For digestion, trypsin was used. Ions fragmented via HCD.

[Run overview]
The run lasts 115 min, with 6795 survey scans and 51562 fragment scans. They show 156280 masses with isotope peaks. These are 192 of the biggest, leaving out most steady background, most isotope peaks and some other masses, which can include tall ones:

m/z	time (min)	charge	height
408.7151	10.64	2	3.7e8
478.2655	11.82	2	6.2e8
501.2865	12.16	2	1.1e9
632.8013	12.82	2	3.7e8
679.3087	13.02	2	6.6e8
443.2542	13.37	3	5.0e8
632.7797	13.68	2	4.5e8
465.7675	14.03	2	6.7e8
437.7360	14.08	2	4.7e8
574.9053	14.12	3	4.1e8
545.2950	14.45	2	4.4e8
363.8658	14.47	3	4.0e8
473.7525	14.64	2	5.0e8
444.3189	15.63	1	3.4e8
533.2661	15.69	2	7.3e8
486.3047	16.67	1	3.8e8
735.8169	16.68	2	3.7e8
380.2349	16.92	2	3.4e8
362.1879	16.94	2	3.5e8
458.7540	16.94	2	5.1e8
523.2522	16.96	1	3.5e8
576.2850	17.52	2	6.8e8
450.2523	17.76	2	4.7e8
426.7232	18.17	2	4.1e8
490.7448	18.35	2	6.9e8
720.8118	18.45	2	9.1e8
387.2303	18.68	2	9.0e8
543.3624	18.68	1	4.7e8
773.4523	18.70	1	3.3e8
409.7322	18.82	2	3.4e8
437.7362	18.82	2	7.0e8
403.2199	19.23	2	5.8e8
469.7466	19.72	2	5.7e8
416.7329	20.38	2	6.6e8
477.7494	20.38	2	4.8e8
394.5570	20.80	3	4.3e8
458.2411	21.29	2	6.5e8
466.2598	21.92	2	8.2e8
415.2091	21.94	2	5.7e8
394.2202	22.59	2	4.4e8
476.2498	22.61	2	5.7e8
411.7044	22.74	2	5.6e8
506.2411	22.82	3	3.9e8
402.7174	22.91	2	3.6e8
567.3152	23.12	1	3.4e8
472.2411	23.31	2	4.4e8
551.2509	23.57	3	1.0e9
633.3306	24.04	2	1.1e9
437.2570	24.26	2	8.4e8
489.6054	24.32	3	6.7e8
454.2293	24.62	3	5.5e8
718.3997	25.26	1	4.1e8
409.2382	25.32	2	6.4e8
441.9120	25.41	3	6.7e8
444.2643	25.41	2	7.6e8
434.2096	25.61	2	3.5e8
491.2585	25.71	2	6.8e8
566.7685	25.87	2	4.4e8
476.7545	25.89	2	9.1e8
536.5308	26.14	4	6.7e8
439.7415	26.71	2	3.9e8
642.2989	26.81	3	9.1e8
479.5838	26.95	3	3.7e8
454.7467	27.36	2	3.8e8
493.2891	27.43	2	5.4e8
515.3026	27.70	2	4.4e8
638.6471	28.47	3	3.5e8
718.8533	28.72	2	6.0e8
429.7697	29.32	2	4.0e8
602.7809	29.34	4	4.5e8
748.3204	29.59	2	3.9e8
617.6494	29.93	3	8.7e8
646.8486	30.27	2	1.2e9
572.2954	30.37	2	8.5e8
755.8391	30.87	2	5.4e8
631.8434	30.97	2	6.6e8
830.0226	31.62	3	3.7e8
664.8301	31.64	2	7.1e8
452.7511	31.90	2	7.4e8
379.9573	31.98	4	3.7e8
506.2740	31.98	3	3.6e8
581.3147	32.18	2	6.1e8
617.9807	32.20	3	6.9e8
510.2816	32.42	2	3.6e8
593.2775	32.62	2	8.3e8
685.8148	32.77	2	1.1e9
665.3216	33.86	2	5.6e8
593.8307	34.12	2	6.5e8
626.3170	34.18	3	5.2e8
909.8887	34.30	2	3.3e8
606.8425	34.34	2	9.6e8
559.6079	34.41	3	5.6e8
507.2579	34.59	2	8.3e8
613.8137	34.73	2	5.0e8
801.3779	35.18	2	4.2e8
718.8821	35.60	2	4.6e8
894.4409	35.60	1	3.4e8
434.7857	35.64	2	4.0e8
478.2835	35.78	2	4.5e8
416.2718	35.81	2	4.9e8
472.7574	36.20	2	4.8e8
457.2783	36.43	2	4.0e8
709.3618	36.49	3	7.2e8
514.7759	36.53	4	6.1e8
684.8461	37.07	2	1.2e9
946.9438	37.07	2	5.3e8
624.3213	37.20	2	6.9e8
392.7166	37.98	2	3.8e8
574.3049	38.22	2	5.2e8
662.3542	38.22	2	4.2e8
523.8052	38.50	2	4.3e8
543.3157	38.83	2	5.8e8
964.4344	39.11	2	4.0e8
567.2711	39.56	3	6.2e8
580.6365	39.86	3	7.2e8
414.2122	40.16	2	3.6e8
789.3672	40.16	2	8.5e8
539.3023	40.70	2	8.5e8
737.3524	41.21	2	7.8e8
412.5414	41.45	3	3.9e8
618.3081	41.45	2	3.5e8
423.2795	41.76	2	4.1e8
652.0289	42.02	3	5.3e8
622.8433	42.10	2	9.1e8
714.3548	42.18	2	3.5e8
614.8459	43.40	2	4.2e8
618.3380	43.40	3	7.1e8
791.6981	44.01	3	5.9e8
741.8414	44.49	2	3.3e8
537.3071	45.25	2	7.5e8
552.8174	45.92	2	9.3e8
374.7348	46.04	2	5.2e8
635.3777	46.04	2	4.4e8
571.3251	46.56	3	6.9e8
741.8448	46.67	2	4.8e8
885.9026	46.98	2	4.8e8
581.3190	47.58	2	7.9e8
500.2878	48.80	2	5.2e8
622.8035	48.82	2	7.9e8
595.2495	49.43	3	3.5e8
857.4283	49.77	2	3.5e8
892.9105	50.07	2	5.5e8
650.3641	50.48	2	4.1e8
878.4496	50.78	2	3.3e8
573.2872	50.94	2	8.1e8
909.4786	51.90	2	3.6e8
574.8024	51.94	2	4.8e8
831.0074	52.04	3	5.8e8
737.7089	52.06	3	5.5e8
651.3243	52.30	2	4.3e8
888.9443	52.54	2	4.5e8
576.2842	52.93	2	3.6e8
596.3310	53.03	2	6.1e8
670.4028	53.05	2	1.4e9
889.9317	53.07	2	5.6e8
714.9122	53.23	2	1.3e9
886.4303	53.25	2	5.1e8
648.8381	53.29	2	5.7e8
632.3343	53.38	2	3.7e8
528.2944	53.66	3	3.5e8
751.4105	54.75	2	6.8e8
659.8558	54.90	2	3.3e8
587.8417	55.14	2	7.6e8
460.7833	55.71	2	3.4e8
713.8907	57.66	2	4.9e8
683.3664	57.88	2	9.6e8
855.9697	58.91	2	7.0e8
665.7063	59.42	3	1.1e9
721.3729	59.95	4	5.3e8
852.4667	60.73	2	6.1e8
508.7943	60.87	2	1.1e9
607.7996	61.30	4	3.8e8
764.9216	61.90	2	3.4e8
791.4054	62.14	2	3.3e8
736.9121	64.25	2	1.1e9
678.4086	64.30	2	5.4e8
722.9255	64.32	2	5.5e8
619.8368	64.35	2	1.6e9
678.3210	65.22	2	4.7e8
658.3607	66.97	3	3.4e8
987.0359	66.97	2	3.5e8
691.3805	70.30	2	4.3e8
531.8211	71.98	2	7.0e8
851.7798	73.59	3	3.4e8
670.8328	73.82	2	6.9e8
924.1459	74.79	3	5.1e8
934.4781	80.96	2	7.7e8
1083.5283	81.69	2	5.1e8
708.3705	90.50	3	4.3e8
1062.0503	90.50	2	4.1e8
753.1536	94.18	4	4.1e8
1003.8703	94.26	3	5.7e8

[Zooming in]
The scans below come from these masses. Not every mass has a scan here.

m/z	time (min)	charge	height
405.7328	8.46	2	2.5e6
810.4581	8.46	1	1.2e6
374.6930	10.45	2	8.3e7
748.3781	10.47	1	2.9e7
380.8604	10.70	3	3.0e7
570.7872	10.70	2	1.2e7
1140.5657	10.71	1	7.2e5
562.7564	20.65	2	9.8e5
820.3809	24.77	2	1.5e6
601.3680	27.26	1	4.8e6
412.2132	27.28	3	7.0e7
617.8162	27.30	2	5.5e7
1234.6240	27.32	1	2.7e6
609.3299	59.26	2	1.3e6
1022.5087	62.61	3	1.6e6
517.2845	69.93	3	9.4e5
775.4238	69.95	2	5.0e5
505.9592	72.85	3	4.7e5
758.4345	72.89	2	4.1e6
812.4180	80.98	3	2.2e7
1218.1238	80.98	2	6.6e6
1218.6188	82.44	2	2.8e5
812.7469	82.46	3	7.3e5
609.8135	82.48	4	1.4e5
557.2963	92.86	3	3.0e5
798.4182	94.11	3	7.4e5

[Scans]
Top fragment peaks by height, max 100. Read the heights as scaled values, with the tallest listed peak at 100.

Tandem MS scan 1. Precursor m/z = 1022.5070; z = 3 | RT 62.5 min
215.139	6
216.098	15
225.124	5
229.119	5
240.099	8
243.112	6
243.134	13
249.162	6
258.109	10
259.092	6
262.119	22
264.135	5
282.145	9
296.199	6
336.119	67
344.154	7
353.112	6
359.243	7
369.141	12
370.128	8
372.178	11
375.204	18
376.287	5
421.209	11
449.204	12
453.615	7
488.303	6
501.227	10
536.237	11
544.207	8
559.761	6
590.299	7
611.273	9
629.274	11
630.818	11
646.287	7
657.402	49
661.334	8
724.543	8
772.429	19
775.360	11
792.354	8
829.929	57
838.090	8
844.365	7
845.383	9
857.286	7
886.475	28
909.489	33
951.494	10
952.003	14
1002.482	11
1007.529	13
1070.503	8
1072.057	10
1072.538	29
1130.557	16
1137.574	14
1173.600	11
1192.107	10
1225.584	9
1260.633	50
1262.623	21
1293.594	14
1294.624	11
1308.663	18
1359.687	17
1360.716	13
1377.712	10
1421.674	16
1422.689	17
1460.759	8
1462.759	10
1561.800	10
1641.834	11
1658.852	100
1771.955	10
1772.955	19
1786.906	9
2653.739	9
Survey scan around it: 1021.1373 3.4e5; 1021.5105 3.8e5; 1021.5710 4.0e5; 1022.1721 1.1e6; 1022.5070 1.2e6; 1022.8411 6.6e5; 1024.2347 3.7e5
Interpreted peaks: 215.139 [int(EL-CO)], 216.098 [int(SQ)], 225.124 [int(EL-H2O)], 240.099 [int(QE-H2O)], 243.134 [int(EL)], 258.109 [int(QE)], 259.092 [int(EE)], 336.119 [b3], 344.154 [int(SQQ)], 359.243 [y3], 372.178 [int(EEL)], 421.209 [a4], 449.204 [b4], 536.237 [b5], 630.818 [y11 2+], 646.287 [b6-H2O], 657.402 [y6], 772.429 [y7], 792.354 [b7], 829.929 [y15 2+], 886.475 [y16 2+], 909.489 [y8], 1007.529 [y18 2+], 1072.057 [y19 2+], 1072.538 [y9], 1173.600 [y10], 1192.107 [y21-NH3 2+], 1260.633 [y11], 1359.687 [y12], 1460.759 [y13], 1561.800 [y14], 1641.834 [y15-NH3], 1658.852 [y15], 1771.955 [y16], 1772.955 [y16 isotope]
Best candidate: GDYLSQQEELELPTTVSTYHDGIQALR with an M+2 precursor - firm, 99%

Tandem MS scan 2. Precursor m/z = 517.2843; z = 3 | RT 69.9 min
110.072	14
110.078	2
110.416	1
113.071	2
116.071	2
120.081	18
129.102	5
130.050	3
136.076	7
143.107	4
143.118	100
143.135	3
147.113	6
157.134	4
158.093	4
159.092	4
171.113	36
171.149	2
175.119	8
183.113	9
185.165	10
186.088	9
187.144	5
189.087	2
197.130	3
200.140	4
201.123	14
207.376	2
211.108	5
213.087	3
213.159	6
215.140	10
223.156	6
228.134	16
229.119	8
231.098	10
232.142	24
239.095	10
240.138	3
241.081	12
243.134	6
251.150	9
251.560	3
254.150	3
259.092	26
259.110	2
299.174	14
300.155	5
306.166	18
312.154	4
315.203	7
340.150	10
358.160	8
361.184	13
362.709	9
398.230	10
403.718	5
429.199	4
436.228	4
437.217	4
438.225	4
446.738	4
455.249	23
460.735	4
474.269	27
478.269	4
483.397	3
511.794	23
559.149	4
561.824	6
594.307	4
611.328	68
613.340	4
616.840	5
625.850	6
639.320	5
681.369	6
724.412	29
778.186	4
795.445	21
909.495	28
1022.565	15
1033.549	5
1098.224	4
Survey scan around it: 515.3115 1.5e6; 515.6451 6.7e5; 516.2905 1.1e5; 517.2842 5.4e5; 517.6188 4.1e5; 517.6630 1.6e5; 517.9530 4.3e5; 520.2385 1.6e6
Interpreted peaks: 110.072 [Imm-H], 143.118 [a2], 158.093 [y1-NH3], 171.113 [b2], 175.119 [y1], 185.165 [int(VL-CO)], 186.088 [int(NA)], 200.140 [int(LN-CO)], 201.123 [int(EV-CO)], 211.108 [int(EV-H2O)], 213.159 [int(VL)], 215.140 [int(LE-CO)], 223.156 [int(IH-CO)], 228.134 [int(LN)], 229.119 [int(EV)], 231.098 [int(EE-CO)], 232.142 [y2], 241.081 [int(EE-H2O)], 243.134 [int(LE)], 251.150 [int(IH)], 259.092 [int(EE)], 299.174 [int(LNA)], 300.155 [b3], 306.166 [y5 2+], 340.150 [int(EEV-H2O)], 358.160 [int(EEV)], 361.184 [y3], 362.709 [y6 2+], 398.230 [y7 2+], 429.199 [b4], 437.217 [int(HLEG)], 446.738 [y8-NH3 2+], 455.249 [y8 2+], 474.269 [y4], 511.794 [y9 2+], 594.307 [y5-NH3], 611.328 [y5], 616.840 [y11-H2O 2+], 625.850 [y11 2+], 681.369 [y12-H2O 2+], 724.412 [y6], 795.445 [y7], 909.495 [y8], 1022.565 [y9]
Best candidate: GLEEVLNAIHLEGR - firm, 99%

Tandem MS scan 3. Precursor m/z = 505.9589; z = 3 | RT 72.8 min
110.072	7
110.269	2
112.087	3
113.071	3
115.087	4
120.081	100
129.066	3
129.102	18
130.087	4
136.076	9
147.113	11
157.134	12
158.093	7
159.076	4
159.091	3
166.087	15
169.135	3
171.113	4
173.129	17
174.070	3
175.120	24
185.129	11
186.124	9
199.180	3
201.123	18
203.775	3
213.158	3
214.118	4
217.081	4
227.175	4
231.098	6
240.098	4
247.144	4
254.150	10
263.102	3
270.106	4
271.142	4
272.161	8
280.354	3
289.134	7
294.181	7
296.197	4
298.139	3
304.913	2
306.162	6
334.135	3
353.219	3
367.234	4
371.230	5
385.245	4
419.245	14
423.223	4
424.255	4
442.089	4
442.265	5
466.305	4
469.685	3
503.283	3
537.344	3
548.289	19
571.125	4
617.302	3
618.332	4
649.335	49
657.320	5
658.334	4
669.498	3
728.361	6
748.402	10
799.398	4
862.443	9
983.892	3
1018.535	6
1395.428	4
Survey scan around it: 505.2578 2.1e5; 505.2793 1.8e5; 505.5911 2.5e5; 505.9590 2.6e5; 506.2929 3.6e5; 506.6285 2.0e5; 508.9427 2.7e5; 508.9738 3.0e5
Interpreted peaks: 112.087 [Imm-R-NH3], 157.134 [a2], 158.093 [y1-NH3], 175.120 [y1], 185.129 [b2], 254.150 [b3-H2O], 271.142 [int(GVN)], 272.161 [b3], 289.134 [y2-NH3], 306.162 [y2], 367.234 [b4-H2O], 371.230 [int(SLLG)], 385.245 [b4], 419.245 [y3], 537.344 [b6-H2O], 548.289 [y4], 649.335 [y5], 748.402 [y6], 862.443 [y7], 1018.535 [y9]
Best candidate: IASLLGVNVTELMR - firm, 99%

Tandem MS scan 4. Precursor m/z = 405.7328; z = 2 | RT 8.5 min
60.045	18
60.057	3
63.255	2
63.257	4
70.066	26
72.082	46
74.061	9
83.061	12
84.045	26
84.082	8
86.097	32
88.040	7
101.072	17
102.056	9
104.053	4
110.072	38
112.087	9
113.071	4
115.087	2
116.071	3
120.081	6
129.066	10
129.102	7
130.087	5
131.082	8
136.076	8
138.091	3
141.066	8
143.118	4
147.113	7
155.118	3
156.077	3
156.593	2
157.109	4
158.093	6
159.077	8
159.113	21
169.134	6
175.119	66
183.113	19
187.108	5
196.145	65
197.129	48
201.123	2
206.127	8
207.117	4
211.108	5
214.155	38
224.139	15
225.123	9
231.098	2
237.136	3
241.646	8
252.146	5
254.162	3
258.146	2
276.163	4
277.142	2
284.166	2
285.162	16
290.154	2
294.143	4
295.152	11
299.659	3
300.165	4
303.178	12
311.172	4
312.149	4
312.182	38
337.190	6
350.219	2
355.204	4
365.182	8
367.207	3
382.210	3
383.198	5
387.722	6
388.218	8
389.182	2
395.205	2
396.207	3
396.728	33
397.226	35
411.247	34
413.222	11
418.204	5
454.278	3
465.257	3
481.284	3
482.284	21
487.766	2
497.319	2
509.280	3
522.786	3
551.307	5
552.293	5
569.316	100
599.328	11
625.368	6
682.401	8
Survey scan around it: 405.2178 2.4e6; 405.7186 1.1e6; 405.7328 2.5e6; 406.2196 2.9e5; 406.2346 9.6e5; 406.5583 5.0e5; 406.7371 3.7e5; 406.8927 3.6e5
Interpreted peaks: 60.045 [Imm-S], 72.082 [Imm-V], 84.045 [Imm-Q-NH3], 86.097 [Imm-L/I], 101.072 [a1], 110.072 [Imm-H], 112.087 [Imm-R-NH3], 131.082 [int(SA-CO)], 141.066 [int(SA-H2O)], 157.109 [y1-H2O], 158.093 [y1-NH3], 159.077 [int(SA)], 175.119 [y1], 183.113 [int(LS-H2O)], 201.123 [int(LS)], 214.155 [a2], 224.139 [b2-H2O], 225.123 [b2-NH3], 237.136 [int(VH)], 241.646 [y4 2+], 258.146 [int(SAV)], 285.162 [y5 2+], 295.152 [y2-NH3], 311.172 [b3-H2O], 312.182 [y2], 382.210 [b4-H2O], 395.205 [int(SAVH)], 396.728 [prec-H2O 2+], 411.247 [y3], 465.257 [y4-NH3], 482.284 [y4], 551.307 [y5-H2O], 552.293 [y5-NH3], 569.316 [y5], 682.401 [y6]
Best candidate: QLSAVHR - firm, 99%

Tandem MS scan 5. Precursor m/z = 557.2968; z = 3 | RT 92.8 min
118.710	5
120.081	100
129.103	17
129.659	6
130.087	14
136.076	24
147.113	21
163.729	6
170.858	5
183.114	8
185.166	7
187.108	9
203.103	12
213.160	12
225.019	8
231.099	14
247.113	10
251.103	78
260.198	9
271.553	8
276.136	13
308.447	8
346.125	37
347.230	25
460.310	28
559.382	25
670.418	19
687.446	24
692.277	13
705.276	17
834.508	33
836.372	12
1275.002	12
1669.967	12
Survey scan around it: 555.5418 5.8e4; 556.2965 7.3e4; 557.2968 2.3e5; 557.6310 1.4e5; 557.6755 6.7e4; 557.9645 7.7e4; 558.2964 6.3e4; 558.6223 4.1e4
Interpreted peaks: 120.081 [Imm-F], 129.103 [y1-H2O], 130.087 [y1-NH3], 136.076 [Imm-Y], 147.113 [y1], 185.166 [int(VL-CO)], 203.103 [int(TE-CO)], 213.160 [int(VL)], 231.099 [int(TE)], 251.103 [a2], 260.198 [y2], 276.136 [int(FQ)], 346.125 [int(TED)], 347.230 [y3], 460.310 [y4], 559.382 [y5], 670.418 [y6-NH3], 687.446 [y6], 705.276 [b6-H2O], 834.508 [y7], 836.372 [b7]
Best candidate: DYTEDVLFQVLSLK - firm, 99%

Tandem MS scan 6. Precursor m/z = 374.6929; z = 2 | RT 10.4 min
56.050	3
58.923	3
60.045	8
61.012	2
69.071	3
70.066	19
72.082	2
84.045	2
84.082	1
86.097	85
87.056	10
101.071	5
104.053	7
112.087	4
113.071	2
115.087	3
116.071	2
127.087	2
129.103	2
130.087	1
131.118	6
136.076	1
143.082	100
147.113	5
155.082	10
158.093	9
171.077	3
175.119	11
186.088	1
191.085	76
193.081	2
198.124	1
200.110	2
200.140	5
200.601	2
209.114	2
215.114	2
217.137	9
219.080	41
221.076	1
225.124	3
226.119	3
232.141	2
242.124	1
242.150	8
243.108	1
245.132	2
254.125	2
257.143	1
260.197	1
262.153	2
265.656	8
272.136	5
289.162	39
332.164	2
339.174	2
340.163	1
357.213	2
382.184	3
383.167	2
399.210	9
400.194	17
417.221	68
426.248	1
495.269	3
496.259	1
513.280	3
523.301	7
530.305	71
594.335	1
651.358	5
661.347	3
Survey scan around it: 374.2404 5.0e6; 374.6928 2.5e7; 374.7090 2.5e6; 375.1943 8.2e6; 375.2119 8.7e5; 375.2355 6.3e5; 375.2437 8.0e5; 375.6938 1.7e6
Interpreted peaks: 60.045 [a1], 84.045 [Imm-Q-NH3], 86.097 [Imm-L/I], 101.071 [Imm-Q], 104.053 [Imm-M], 112.087 [Imm-R-NH3], 158.093 [y1-NH3], 175.119 [y1], 186.088 [int(QG)], 191.085 [a2], 200.601 [y4-NH3 2+], 209.114 [y4 2+], 215.114 [y2-NH3], 217.137 [int(MI-CO)], 219.080 [b2], 232.141 [y2], 242.150 [int(IQ)], 243.108 [int(QGG)], 245.132 [int(MI)], 257.143 [y5-NH3 2+], 265.656 [y5 2+], 272.136 [y3-NH3], 289.162 [y3], 332.164 [b3], 399.210 [y4-H2O], 400.194 [y4-NH3], 417.221 [y4], 513.280 [y5-NH3], 530.305 [y5], 661.347 [y6]
Best candidate: SMIQGGR - firm, 99%

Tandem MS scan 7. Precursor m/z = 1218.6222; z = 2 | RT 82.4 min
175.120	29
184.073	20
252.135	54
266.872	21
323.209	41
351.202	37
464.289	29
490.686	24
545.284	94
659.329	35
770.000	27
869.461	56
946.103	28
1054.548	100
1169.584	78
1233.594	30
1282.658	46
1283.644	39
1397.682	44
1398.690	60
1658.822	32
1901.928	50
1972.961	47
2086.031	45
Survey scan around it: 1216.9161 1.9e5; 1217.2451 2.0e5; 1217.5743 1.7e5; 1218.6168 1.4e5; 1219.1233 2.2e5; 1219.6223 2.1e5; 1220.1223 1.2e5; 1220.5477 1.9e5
Interpreted peaks: 175.120 [y1], 252.135 [b3], 323.209 [a4], 351.202 [b4], 464.289 [b5], 545.284 [y4], 659.329 [y5], 869.461 [y7], 1054.548 [y9], 1169.584 [y10], 1282.658 [y11], 1397.682 [y12], 1398.690 [y12 isotope], 1901.928 [y16], 1972.961 [y17], 2086.031 [y18]
Best candidate: GPPVLAEDFLDIN(deam)GQPINPWSR - firm, 99%

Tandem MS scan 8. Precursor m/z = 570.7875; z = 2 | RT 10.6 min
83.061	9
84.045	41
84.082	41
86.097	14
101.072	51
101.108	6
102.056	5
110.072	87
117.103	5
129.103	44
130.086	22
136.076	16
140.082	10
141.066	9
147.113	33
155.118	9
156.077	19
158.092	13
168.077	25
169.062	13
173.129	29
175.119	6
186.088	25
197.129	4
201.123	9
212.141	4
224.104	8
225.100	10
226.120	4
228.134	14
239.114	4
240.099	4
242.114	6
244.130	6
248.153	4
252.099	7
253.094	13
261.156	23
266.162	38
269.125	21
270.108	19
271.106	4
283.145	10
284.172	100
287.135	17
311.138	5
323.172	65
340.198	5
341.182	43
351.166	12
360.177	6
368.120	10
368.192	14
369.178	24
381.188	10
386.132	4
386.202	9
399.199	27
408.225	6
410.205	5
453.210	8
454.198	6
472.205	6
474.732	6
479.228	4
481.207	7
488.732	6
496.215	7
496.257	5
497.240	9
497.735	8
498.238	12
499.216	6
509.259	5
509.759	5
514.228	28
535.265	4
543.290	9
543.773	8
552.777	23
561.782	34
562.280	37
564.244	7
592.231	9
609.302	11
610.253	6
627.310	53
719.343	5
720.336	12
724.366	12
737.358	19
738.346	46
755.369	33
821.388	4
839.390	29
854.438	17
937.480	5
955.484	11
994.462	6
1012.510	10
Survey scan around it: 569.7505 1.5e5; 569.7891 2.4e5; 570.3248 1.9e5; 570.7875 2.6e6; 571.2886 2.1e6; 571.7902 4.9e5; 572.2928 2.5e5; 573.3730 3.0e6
Interpreted peaks: 84.045 [Imm-Q-NH3], 84.082 [Imm-K-NH3], 86.097 [Imm-L/I], 101.072 [a1], 101.108 [Imm-K], 110.072 [Imm-H], 129.103 [y1-H2O], 130.086 [y1-NH3], 147.113 [y1], 158.092 [a2], 168.077 [b2-H2O], 169.062 [b2-NH3], 173.129 [int(TV-CO)], 186.088 [b2], 201.123 [int(TV)], 225.100 [int(DH-CO)], 228.134 [int(VQ)], 253.094 [int(DH)], 266.162 [y2-H2O], 269.125 [b3-H2O], 270.108 [b3-NH3], 284.172 [y2], 287.135 [b3], 368.120 [int(DDH)], 368.192 [b4-H2O], 369.178 [b4-NH3], 381.188 [y3-H2O], 386.202 [b4], 399.199 [y3], 472.205 [int(QLDD)], 481.207 [int(LDDH)], 488.732 [b9-H2O 2+], 496.215 [y4-H2O], 496.257 [b5-H2O], 497.240 [b5-NH3], 497.735 [b9 2+], 514.228 [y4], 561.782 [prec-H2O 2+], 562.280 [prec-H2O 2+ isotope], 609.302 [y5-H2O], 627.310 [y5], 724.366 [b7-H2O], 737.358 [y6-H2O], 738.346 [y6-NH3], 755.369 [y6], 839.390 [b8-H2O], 854.438 [y7], 937.480 [y8-H2O], 955.484 [y8], 994.462 [b9], 1012.510 [y9]
Best candidate: QGTVQLDDHK - firm, 99%

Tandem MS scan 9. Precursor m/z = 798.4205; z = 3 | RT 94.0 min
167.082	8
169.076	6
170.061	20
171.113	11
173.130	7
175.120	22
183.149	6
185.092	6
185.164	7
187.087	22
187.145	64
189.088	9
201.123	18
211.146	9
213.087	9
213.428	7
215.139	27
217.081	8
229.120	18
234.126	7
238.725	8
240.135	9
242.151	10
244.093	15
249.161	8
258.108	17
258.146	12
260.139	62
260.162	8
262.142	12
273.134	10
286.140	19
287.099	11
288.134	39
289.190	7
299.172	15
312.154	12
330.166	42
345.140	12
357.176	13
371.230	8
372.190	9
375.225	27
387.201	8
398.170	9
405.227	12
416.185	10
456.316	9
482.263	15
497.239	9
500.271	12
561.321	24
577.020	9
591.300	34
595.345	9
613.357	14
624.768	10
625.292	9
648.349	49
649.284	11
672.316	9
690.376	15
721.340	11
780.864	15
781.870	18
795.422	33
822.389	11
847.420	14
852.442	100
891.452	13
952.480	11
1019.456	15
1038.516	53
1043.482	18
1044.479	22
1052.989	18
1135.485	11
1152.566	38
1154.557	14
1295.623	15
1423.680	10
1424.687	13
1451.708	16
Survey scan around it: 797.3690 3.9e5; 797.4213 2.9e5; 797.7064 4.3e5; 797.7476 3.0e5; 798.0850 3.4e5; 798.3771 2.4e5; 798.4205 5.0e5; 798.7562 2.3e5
Interpreted peaks: 175.120 [y1], 187.145 [a2], 215.139 [b2], 240.135 [int(VSA-H2O)], 258.108 [int(AAD)], 258.146 [int(VSA)], 286.140 [int(DIG)], 299.172 [int(ALN)], 312.154 [b3-H2O], 330.166 [b3], 345.140 [int(SAAD)], 371.230 [int(LVSA)], 405.227 [y3], 482.263 [b5-H2O], 500.271 [b5], 561.321 [y5], 595.345 [b6-H2O], 613.357 [b6], 648.349 [y6], 795.422 [y7], 852.442 [y8], 1038.516 [y9], 1152.566 [y10], 1451.708 [y13]
Best candidate: TIDIGLVSAADALNWGFSGVMVR with an M+1 precursor - firm, 99%

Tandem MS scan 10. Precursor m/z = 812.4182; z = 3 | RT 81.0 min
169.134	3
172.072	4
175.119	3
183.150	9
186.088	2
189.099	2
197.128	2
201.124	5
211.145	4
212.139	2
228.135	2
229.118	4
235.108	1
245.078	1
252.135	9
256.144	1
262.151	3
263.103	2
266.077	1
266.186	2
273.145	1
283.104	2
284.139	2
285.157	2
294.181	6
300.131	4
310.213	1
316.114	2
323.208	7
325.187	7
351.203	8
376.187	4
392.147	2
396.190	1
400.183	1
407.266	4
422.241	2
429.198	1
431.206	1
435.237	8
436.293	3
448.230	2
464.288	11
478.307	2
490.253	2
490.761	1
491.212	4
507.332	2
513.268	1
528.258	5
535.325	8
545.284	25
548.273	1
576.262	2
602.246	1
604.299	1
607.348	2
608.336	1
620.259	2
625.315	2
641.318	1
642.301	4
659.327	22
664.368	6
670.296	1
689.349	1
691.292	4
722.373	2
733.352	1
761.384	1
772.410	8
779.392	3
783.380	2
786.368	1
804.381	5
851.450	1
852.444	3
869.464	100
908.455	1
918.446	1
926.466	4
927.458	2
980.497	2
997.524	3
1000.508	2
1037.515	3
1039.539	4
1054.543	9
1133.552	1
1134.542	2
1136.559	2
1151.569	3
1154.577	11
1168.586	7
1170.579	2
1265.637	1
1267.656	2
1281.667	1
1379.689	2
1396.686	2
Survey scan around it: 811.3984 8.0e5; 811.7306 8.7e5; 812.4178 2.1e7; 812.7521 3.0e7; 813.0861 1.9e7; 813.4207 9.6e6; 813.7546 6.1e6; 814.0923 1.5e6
Against scan 7, the neutral mass is about 1.00 Da lighter. Recurring here: that scan's b3, b4, b5, y1, y4, y5, y7 and y9. Moved by the same mass: that scan's y10 to 1168.586, y11 to 1281.667.
Interpreted peaks: 169.134 [int(PV-CO)], 172.072 [int(NG)], 175.119 [y1], 183.150 [int(PI-CO)], 186.088 [int(GQ)], 197.128 [int(PV)], 201.124 [int(LD-CO)], 211.145 [int(PI)], 228.135 [int(IN)], 229.118 [int(LD)], 235.108 [int(DF-CO)], 245.078 [int(ED)], 252.135 [b3], 256.144 [int(PW-CO)], 262.151 [y2], 263.103 [int(DF)], 273.145 [y4 2+], 284.139 [int(PW)], 285.157 [int(ING)], 294.181 [int(PPV)], 300.131 [int(NGQ)], 310.213 [int(PVL)], 316.114 [int(AED)], 323.208 [a4], 325.187 [int(PIN)], 351.203 [b4], 376.187 [int(DFL)], 392.147 [int(EDF)], 400.183 [int(DING)], 407.266 [int(PPVL)], 422.241 [int(PINP)], 429.198 [int(LAED)], 431.206 [y3-NH3], 435.237 [y7 2+], 436.293 [a5], 448.230 [y3], 464.288 [b5], 478.307 [int(PPVLA)], 491.212 [int(DFLD)], 507.332 [a6], 528.258 [y4-NH3], 535.325 [b6], 545.284 [y4], 607.348 [int(PPVLAE)], 625.315 [int(PVLAED)], 641.318 [y5-H2O], 642.301 [y5-NH3], 659.327 [y5], 664.368 [b7], 761.384 [b8-H2O], 772.410 [y6], 779.392 [b8], 851.450 [y7-H2O], 852.444 [y7-NH3], 869.464 [y7], 908.455 [b9-H2O], 926.466 [b9], 980.497 [y8-NH3], 997.524 [y8], 1037.515 [y9-NH3], 1039.539 [b10], 1054.543 [y9], 1136.559 [b11-H2O], 1151.569 [y10-NH3], 1154.577 [b11], 1168.586 [y10], 1267.656 [b12], 1281.667 [y11]
Best candidate: GPPVLAEDFLDINGQPINPWSR - firm, 99%

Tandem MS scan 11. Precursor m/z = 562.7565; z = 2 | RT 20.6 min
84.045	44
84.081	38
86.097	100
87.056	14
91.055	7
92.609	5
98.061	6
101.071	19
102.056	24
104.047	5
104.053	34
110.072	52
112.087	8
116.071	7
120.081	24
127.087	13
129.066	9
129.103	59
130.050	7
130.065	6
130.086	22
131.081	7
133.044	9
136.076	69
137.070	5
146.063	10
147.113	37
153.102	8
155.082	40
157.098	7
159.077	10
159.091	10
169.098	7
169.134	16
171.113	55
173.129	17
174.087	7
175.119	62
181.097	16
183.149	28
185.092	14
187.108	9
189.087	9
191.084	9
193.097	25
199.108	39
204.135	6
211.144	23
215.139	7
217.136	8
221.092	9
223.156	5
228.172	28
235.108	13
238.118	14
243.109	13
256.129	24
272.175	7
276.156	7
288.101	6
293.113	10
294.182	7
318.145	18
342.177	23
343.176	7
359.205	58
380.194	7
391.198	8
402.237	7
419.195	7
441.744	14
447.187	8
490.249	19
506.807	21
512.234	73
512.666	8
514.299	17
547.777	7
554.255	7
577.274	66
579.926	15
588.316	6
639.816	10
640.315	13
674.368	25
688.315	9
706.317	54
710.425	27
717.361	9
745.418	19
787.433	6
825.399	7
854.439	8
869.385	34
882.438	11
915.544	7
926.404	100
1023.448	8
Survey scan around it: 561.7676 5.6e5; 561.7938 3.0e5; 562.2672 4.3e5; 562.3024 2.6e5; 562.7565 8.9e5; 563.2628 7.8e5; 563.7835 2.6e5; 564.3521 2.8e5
Interpreted peaks: 84.045 [Imm-E-H2O], 102.056 [Imm-E], 104.053 [Imm-M], 112.087 [Imm-R-NH3], 136.076 [Imm-Y], 171.113 [a2], 175.119 [y1], 181.097 [b2-H2O], 199.108 [b2], 238.118 [b3-H2O], 256.129 [b3], 318.145 [int(PGY)], 342.177 [y3-NH3], 359.205 [y3], 391.198 [a4], 419.195 [b4], 447.187 [int(PGYE)], 490.249 [y4], 512.234 [y9 2+], 577.274 [y5], 688.315 [y6-H2O], 706.317 [y6], 869.385 [y7], 926.404 [y8], 1023.448 [y9]
Best candidate: TPGYESMPSR - firm, 99%

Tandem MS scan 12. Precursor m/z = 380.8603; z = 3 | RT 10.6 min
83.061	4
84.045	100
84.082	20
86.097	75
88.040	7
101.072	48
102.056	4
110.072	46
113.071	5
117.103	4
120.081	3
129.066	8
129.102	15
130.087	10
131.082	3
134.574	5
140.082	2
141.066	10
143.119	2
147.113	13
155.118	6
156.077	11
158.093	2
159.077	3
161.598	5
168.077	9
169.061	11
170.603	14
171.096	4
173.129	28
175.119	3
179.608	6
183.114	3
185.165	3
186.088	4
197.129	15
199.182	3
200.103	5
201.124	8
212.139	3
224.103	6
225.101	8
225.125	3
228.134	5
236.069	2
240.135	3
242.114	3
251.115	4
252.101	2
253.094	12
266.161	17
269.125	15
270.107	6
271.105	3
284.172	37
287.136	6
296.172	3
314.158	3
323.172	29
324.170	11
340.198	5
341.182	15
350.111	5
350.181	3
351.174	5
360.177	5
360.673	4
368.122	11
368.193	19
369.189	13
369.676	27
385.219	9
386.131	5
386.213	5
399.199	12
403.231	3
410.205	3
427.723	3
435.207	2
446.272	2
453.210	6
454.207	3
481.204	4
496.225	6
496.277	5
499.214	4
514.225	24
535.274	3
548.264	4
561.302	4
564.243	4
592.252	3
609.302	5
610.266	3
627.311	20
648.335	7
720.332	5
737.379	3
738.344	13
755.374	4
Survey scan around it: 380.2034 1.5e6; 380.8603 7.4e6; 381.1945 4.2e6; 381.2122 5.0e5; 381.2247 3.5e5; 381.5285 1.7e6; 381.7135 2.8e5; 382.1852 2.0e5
Same neutral mass as scan 8, in a different charge state and at about the same time. The peaks in common include scan 8's b2, b3, y1, y2, y3, y4, y5 and y6.
Interpreted peaks: 84.045 [Imm-Q-NH3], 84.082 [Imm-K-NH3], 86.097 [Imm-L/I], 88.040 [Imm-D], 101.072 [a1], 110.072 [Imm-H], 129.102 [y1-H2O], 130.087 [y1-NH3], 131.082 [int(GT-CO)], 141.066 [int(GT-H2O)], 147.113 [y1], 158.093 [a2], 159.077 [int(GT)], 168.077 [b2-H2O], 169.061 [b2-NH3], 173.129 [int(TV-CO)], 183.114 [int(TV-H2O)], 186.088 [b2], 200.103 [y3 2+], 201.124 [int(TV)], 225.101 [int(DH-CO)], 228.134 [int(VQ)], 253.094 [int(DH)], 266.161 [y2-H2O], 269.125 [b3-H2O], 270.107 [b3-NH3], 284.172 [y2], 287.136 [b3], 314.158 [y5 2+], 368.122 [int(DDH)], 368.193 [b4-H2O], 369.676 [y6-NH3 2+], 399.199 [y3], 427.723 [y7 2+], 481.204 [int(LDDH)], 514.225 [y4], 609.302 [y5-H2O], 627.311 [y5], 738.344 [y6-NH3], 755.374 [y6]
Best candidate: QGTVQLDDHK - firm, 99%

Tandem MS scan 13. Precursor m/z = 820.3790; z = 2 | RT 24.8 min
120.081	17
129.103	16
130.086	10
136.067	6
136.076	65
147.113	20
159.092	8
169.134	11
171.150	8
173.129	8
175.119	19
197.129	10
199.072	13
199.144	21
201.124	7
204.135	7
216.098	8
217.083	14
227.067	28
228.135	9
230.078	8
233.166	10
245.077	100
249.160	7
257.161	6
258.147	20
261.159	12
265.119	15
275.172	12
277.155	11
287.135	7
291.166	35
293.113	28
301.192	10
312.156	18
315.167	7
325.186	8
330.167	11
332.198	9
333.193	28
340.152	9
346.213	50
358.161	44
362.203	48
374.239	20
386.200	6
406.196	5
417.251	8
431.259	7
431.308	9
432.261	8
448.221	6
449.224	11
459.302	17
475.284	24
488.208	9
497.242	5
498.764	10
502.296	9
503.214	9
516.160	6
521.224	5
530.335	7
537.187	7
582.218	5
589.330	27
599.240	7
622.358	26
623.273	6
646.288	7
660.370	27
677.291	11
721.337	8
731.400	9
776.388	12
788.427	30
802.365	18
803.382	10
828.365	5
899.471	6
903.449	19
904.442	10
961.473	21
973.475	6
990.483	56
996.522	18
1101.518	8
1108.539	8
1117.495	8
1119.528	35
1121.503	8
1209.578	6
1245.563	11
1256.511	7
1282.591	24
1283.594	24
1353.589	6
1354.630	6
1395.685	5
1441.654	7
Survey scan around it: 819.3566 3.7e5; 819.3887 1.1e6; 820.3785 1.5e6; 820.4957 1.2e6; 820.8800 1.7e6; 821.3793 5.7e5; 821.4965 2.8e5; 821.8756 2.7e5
Interpreted peaks: 129.103 [y1-H2O], 130.086 [y1-NH3], 136.076 [Imm-Y], 147.113 [y1], 216.098 [int(SQ)], 217.083 [a2], 227.067 [b2-H2O], 228.135 [int(QV)], 245.077 [b2], 249.160 [int(IY-CO)], 257.161 [y2-H2O], 258.147 [y2-NH3], 265.119 [int(YE-CO)], 275.172 [y2], 277.155 [int(IY)], 287.135 [int(ASQ)], 293.113 [int(YE)], 315.167 [int(SQV)], 330.167 [a3], 340.152 [b3-H2O], 358.161 [b3], 374.239 [y3], 386.200 [y8-NH3 2+], 406.196 [int(IYE)], 502.296 [y4], 503.214 [b4-H2O], 521.224 [b4], 589.330 [y5], 660.370 [y6], 731.400 [y7], 788.427 [y8], 903.449 [y9], 990.483 [y10], 1101.518 [y11-H2O], 1119.528 [y11], 1282.591 [y12], 1283.594 [y12 isotope], 1395.685 [y13]
Best candidate: EDIYESDGAASQVQK - firm, 99%

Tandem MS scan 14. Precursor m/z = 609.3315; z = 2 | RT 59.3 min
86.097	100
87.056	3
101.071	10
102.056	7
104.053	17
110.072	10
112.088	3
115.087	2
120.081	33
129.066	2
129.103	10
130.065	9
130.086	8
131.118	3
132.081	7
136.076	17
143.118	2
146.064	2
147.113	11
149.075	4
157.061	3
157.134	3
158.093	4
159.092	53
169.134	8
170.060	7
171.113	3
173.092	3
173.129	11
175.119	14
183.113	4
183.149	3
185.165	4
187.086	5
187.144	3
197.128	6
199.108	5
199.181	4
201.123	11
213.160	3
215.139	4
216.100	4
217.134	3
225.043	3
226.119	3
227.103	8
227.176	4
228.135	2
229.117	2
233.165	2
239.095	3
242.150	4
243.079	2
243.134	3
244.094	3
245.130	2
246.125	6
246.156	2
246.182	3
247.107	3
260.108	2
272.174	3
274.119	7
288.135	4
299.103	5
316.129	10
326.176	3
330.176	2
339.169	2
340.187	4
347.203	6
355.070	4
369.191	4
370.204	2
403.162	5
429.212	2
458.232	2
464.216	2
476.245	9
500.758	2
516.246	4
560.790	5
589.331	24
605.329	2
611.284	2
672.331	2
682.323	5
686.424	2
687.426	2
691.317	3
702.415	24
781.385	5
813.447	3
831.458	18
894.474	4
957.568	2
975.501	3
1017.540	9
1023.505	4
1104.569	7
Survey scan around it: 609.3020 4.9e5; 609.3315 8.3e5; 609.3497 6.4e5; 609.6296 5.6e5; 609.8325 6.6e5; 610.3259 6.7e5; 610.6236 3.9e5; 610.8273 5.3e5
Interpreted peaks: 86.097 [Imm-L/I], 102.056 [Imm-E], 112.088 [Imm-R-NH3], 158.093 [y1-NH3], 159.092 [Imm-W], 173.092 [int(TA)], 173.129 [a2], 175.119 [y1], 183.113 [b2-H2O], 199.181 [int(IL-CO)], 201.123 [b2], 215.139 [int(EI-CO)], 227.176 [int(IL)], 243.134 [int(EI)], 246.125 [int(SW-CO)], 246.156 [y2], 274.119 [int(SW)], 288.135 [int(WE-CO)], 316.129 [int(WE)], 330.176 [y3-NH3], 347.203 [y3], 369.191 [b3-H2O], 403.162 [int(SWE)], 429.212 [int(WEI)], 458.232 [y4-H2O], 476.245 [y4], 500.758 [y8-NH3 2+], 516.246 [b4], 589.331 [y5], 702.415 [y6], 813.447 [y7-H2O], 831.458 [y7], 1017.540 [y8], 1104.569 [y9]
Best candidate: LSWEILETAR - firm, 99%

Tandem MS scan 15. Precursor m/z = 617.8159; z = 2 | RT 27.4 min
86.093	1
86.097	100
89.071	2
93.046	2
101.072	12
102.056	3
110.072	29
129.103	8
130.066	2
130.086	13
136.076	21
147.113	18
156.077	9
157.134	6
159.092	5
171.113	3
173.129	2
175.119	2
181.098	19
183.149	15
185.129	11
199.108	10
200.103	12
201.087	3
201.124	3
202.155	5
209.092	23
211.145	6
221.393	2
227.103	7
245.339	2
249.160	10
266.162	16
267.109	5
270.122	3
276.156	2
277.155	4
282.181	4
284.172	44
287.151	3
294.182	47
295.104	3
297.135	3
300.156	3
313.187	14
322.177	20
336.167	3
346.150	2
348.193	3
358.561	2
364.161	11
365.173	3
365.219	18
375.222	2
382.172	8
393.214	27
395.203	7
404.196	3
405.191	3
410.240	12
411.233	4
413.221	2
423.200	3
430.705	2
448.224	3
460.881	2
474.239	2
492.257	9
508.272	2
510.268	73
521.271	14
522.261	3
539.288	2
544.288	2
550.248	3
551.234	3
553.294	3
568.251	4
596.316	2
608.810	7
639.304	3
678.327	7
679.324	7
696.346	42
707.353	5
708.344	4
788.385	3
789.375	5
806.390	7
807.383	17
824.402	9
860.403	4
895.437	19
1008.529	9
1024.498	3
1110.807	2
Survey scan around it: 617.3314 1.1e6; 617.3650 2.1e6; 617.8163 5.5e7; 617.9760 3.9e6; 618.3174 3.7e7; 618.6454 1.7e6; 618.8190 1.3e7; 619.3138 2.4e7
Interpreted peaks: 86.097 [Imm-L/I], 101.072 [Imm-Q], 102.056 [a1], 110.072 [Imm-H], 129.103 [y1-H2O], 130.086 [y1-NH3], 147.113 [y1], 157.134 [int(LA-CO)], 159.092 [Imm-W], 183.149 [int(PL-CO)], 185.129 [int(LA)], 199.108 [a2], 200.103 [int(AQ)], 209.092 [b2-H2O], 211.145 [int(PL)], 227.103 [b2], 266.162 [y2-H2O], 267.109 [int(EH)], 282.181 [int(PLA)], 284.172 [y2], 313.187 [int(LAQ)], 322.177 [b3-H2O], 346.150 [int(PEH-H2O)], 364.161 [int(PEH)], 393.214 [b4-H2O], 395.203 [y3-H2O], 404.196 [y6-NH3 2+], 410.240 [int(PLAQ)], 413.221 [y3], 448.224 [y7 2+], 492.257 [y4-H2O], 510.268 [y4], 521.271 [b5-H2O], 522.261 [b5-NH3], 539.288 [b5], 544.288 [y9-H2O 2+], 553.294 [y9 2+], 596.316 [int(PLAQW)], 608.810 [prec-H2O 2+], 679.324 [y5-NH3], 696.346 [y5], 707.353 [b6-H2O], 708.344 [b6-NH3], 806.390 [y6-H2O], 807.383 [y6-NH3], 824.402 [y6], 895.437 [y7], 1008.529 [y8]
Best candidate: EPLAQWPEHK - firm, 99%

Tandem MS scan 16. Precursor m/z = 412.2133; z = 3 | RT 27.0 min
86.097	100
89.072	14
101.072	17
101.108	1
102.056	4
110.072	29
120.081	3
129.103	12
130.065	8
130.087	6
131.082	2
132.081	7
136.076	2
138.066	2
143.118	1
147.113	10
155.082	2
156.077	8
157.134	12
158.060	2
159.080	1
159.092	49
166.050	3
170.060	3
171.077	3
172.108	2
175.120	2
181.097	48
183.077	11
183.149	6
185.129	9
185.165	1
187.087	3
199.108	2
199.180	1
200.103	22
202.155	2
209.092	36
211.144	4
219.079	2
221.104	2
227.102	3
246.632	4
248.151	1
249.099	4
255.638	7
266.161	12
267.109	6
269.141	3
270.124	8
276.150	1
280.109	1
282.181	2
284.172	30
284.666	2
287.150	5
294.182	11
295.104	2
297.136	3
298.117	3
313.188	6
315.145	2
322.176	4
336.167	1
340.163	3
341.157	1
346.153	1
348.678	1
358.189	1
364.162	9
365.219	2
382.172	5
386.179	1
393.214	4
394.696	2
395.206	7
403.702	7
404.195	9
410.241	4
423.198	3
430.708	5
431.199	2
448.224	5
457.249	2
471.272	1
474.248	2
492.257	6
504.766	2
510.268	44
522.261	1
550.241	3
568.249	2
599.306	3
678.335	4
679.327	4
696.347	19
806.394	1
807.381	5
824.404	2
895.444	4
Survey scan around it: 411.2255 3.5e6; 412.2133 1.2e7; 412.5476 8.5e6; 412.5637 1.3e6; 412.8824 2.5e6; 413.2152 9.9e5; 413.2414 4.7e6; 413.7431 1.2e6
Same neutral mass as scan 15, at another charge and at about the same time. Recurring here: that scan's b2, y1, y2, y4, y5, y6, y7 and y7 2+.
Interpreted peaks: 86.097 [Imm-L/I], 101.072 [Imm-Q], 101.108 [Imm-K], 102.056 [a1], 110.072 [Imm-H], 129.103 [y1-H2O], 130.087 [y1-NH3], 147.113 [y1], 157.134 [int(LA-CO)], 159.092 [Imm-W], 172.108 [int(AQ-CO)], 183.149 [int(PL-CO)], 185.129 [int(LA)], 199.108 [a2], 200.103 [int(AQ)], 209.092 [b2-H2O], 211.144 [int(PL)], 227.102 [b2], 246.632 [y4-H2O 2+], 249.099 [int(EH-H2O)], 255.638 [y4 2+], 266.161 [y2-H2O], 267.109 [int(EH)], 282.181 [int(PLA)], 284.172 [y2], 287.150 [int(QW-CO)], 313.188 [int(LAQ)], 315.145 [int(QW)], 322.176 [b3-H2O], 340.163 [y5-NH3 2+], 346.153 [int(PEH-H2O)], 348.678 [y5 2+], 364.162 [int(PEH)], 393.214 [b4-H2O], 395.206 [y3-H2O], 403.702 [y6-H2O 2+], 404.195 [y6-NH3 2+], 410.241 [int(PLAQ)], 448.224 [y7 2+], 492.257 [y4-H2O], 504.766 [y8 2+], 510.268 [y4], 522.261 [b5-NH3], 550.241 [int(WPEH)], 678.335 [y5-H2O], 679.327 [y5-NH3], 696.347 [y5], 806.394 [y6-H2O], 807.381 [y6-NH3], 824.404 [y6], 895.444 [y7]
Best candidate: EPLAQWPEHK - firm, 99%

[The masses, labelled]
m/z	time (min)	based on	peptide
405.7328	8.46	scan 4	QLSAVHR
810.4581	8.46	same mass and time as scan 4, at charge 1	QLSAVHR
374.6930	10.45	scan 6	SMIQGGR
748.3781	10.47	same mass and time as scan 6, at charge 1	SMIQGGR
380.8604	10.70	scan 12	QGTVQLDDHK
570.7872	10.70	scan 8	QGTVQLDDHK
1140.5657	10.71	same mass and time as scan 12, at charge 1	QGTVQLDDHK
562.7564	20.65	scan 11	TPGYESMPSR
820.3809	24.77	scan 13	EDIYESDGAASQVQK
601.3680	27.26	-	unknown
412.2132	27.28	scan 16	EPLAQWPEHK
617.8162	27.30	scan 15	EPLAQWPEHK
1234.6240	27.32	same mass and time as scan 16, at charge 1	EPLAQWPEHK
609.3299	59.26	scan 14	LSWEILETAR
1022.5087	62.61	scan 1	GDYLSQQEELELPTTVSTYHDGIQALR with an M+2 precursor
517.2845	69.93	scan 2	GLEEVLNAIHLEGR
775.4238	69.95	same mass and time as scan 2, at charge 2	GLEEVLNAIHLEGR
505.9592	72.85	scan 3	IASLLGVNVTELMR
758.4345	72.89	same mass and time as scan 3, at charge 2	IASLLGVNVTELMR
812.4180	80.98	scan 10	GPPVLAEDFLDINGQPINPWSR
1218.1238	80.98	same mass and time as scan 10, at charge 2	GPPVLAEDFLDINGQPINPWSR
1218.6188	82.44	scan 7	GPPVLAEDFLDIN(deam)GQPINPWSR
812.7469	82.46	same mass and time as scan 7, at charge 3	GPPVLAEDFLDIN(deam)GQPINPWSR
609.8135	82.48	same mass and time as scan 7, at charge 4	GPPVLAEDFLDIN(deam)GQPINPWSR
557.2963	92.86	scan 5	DYTEDVLFQVLSLK
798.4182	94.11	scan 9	TIDIGLVSAADALNWGFSGVMVR with an M+1 precursor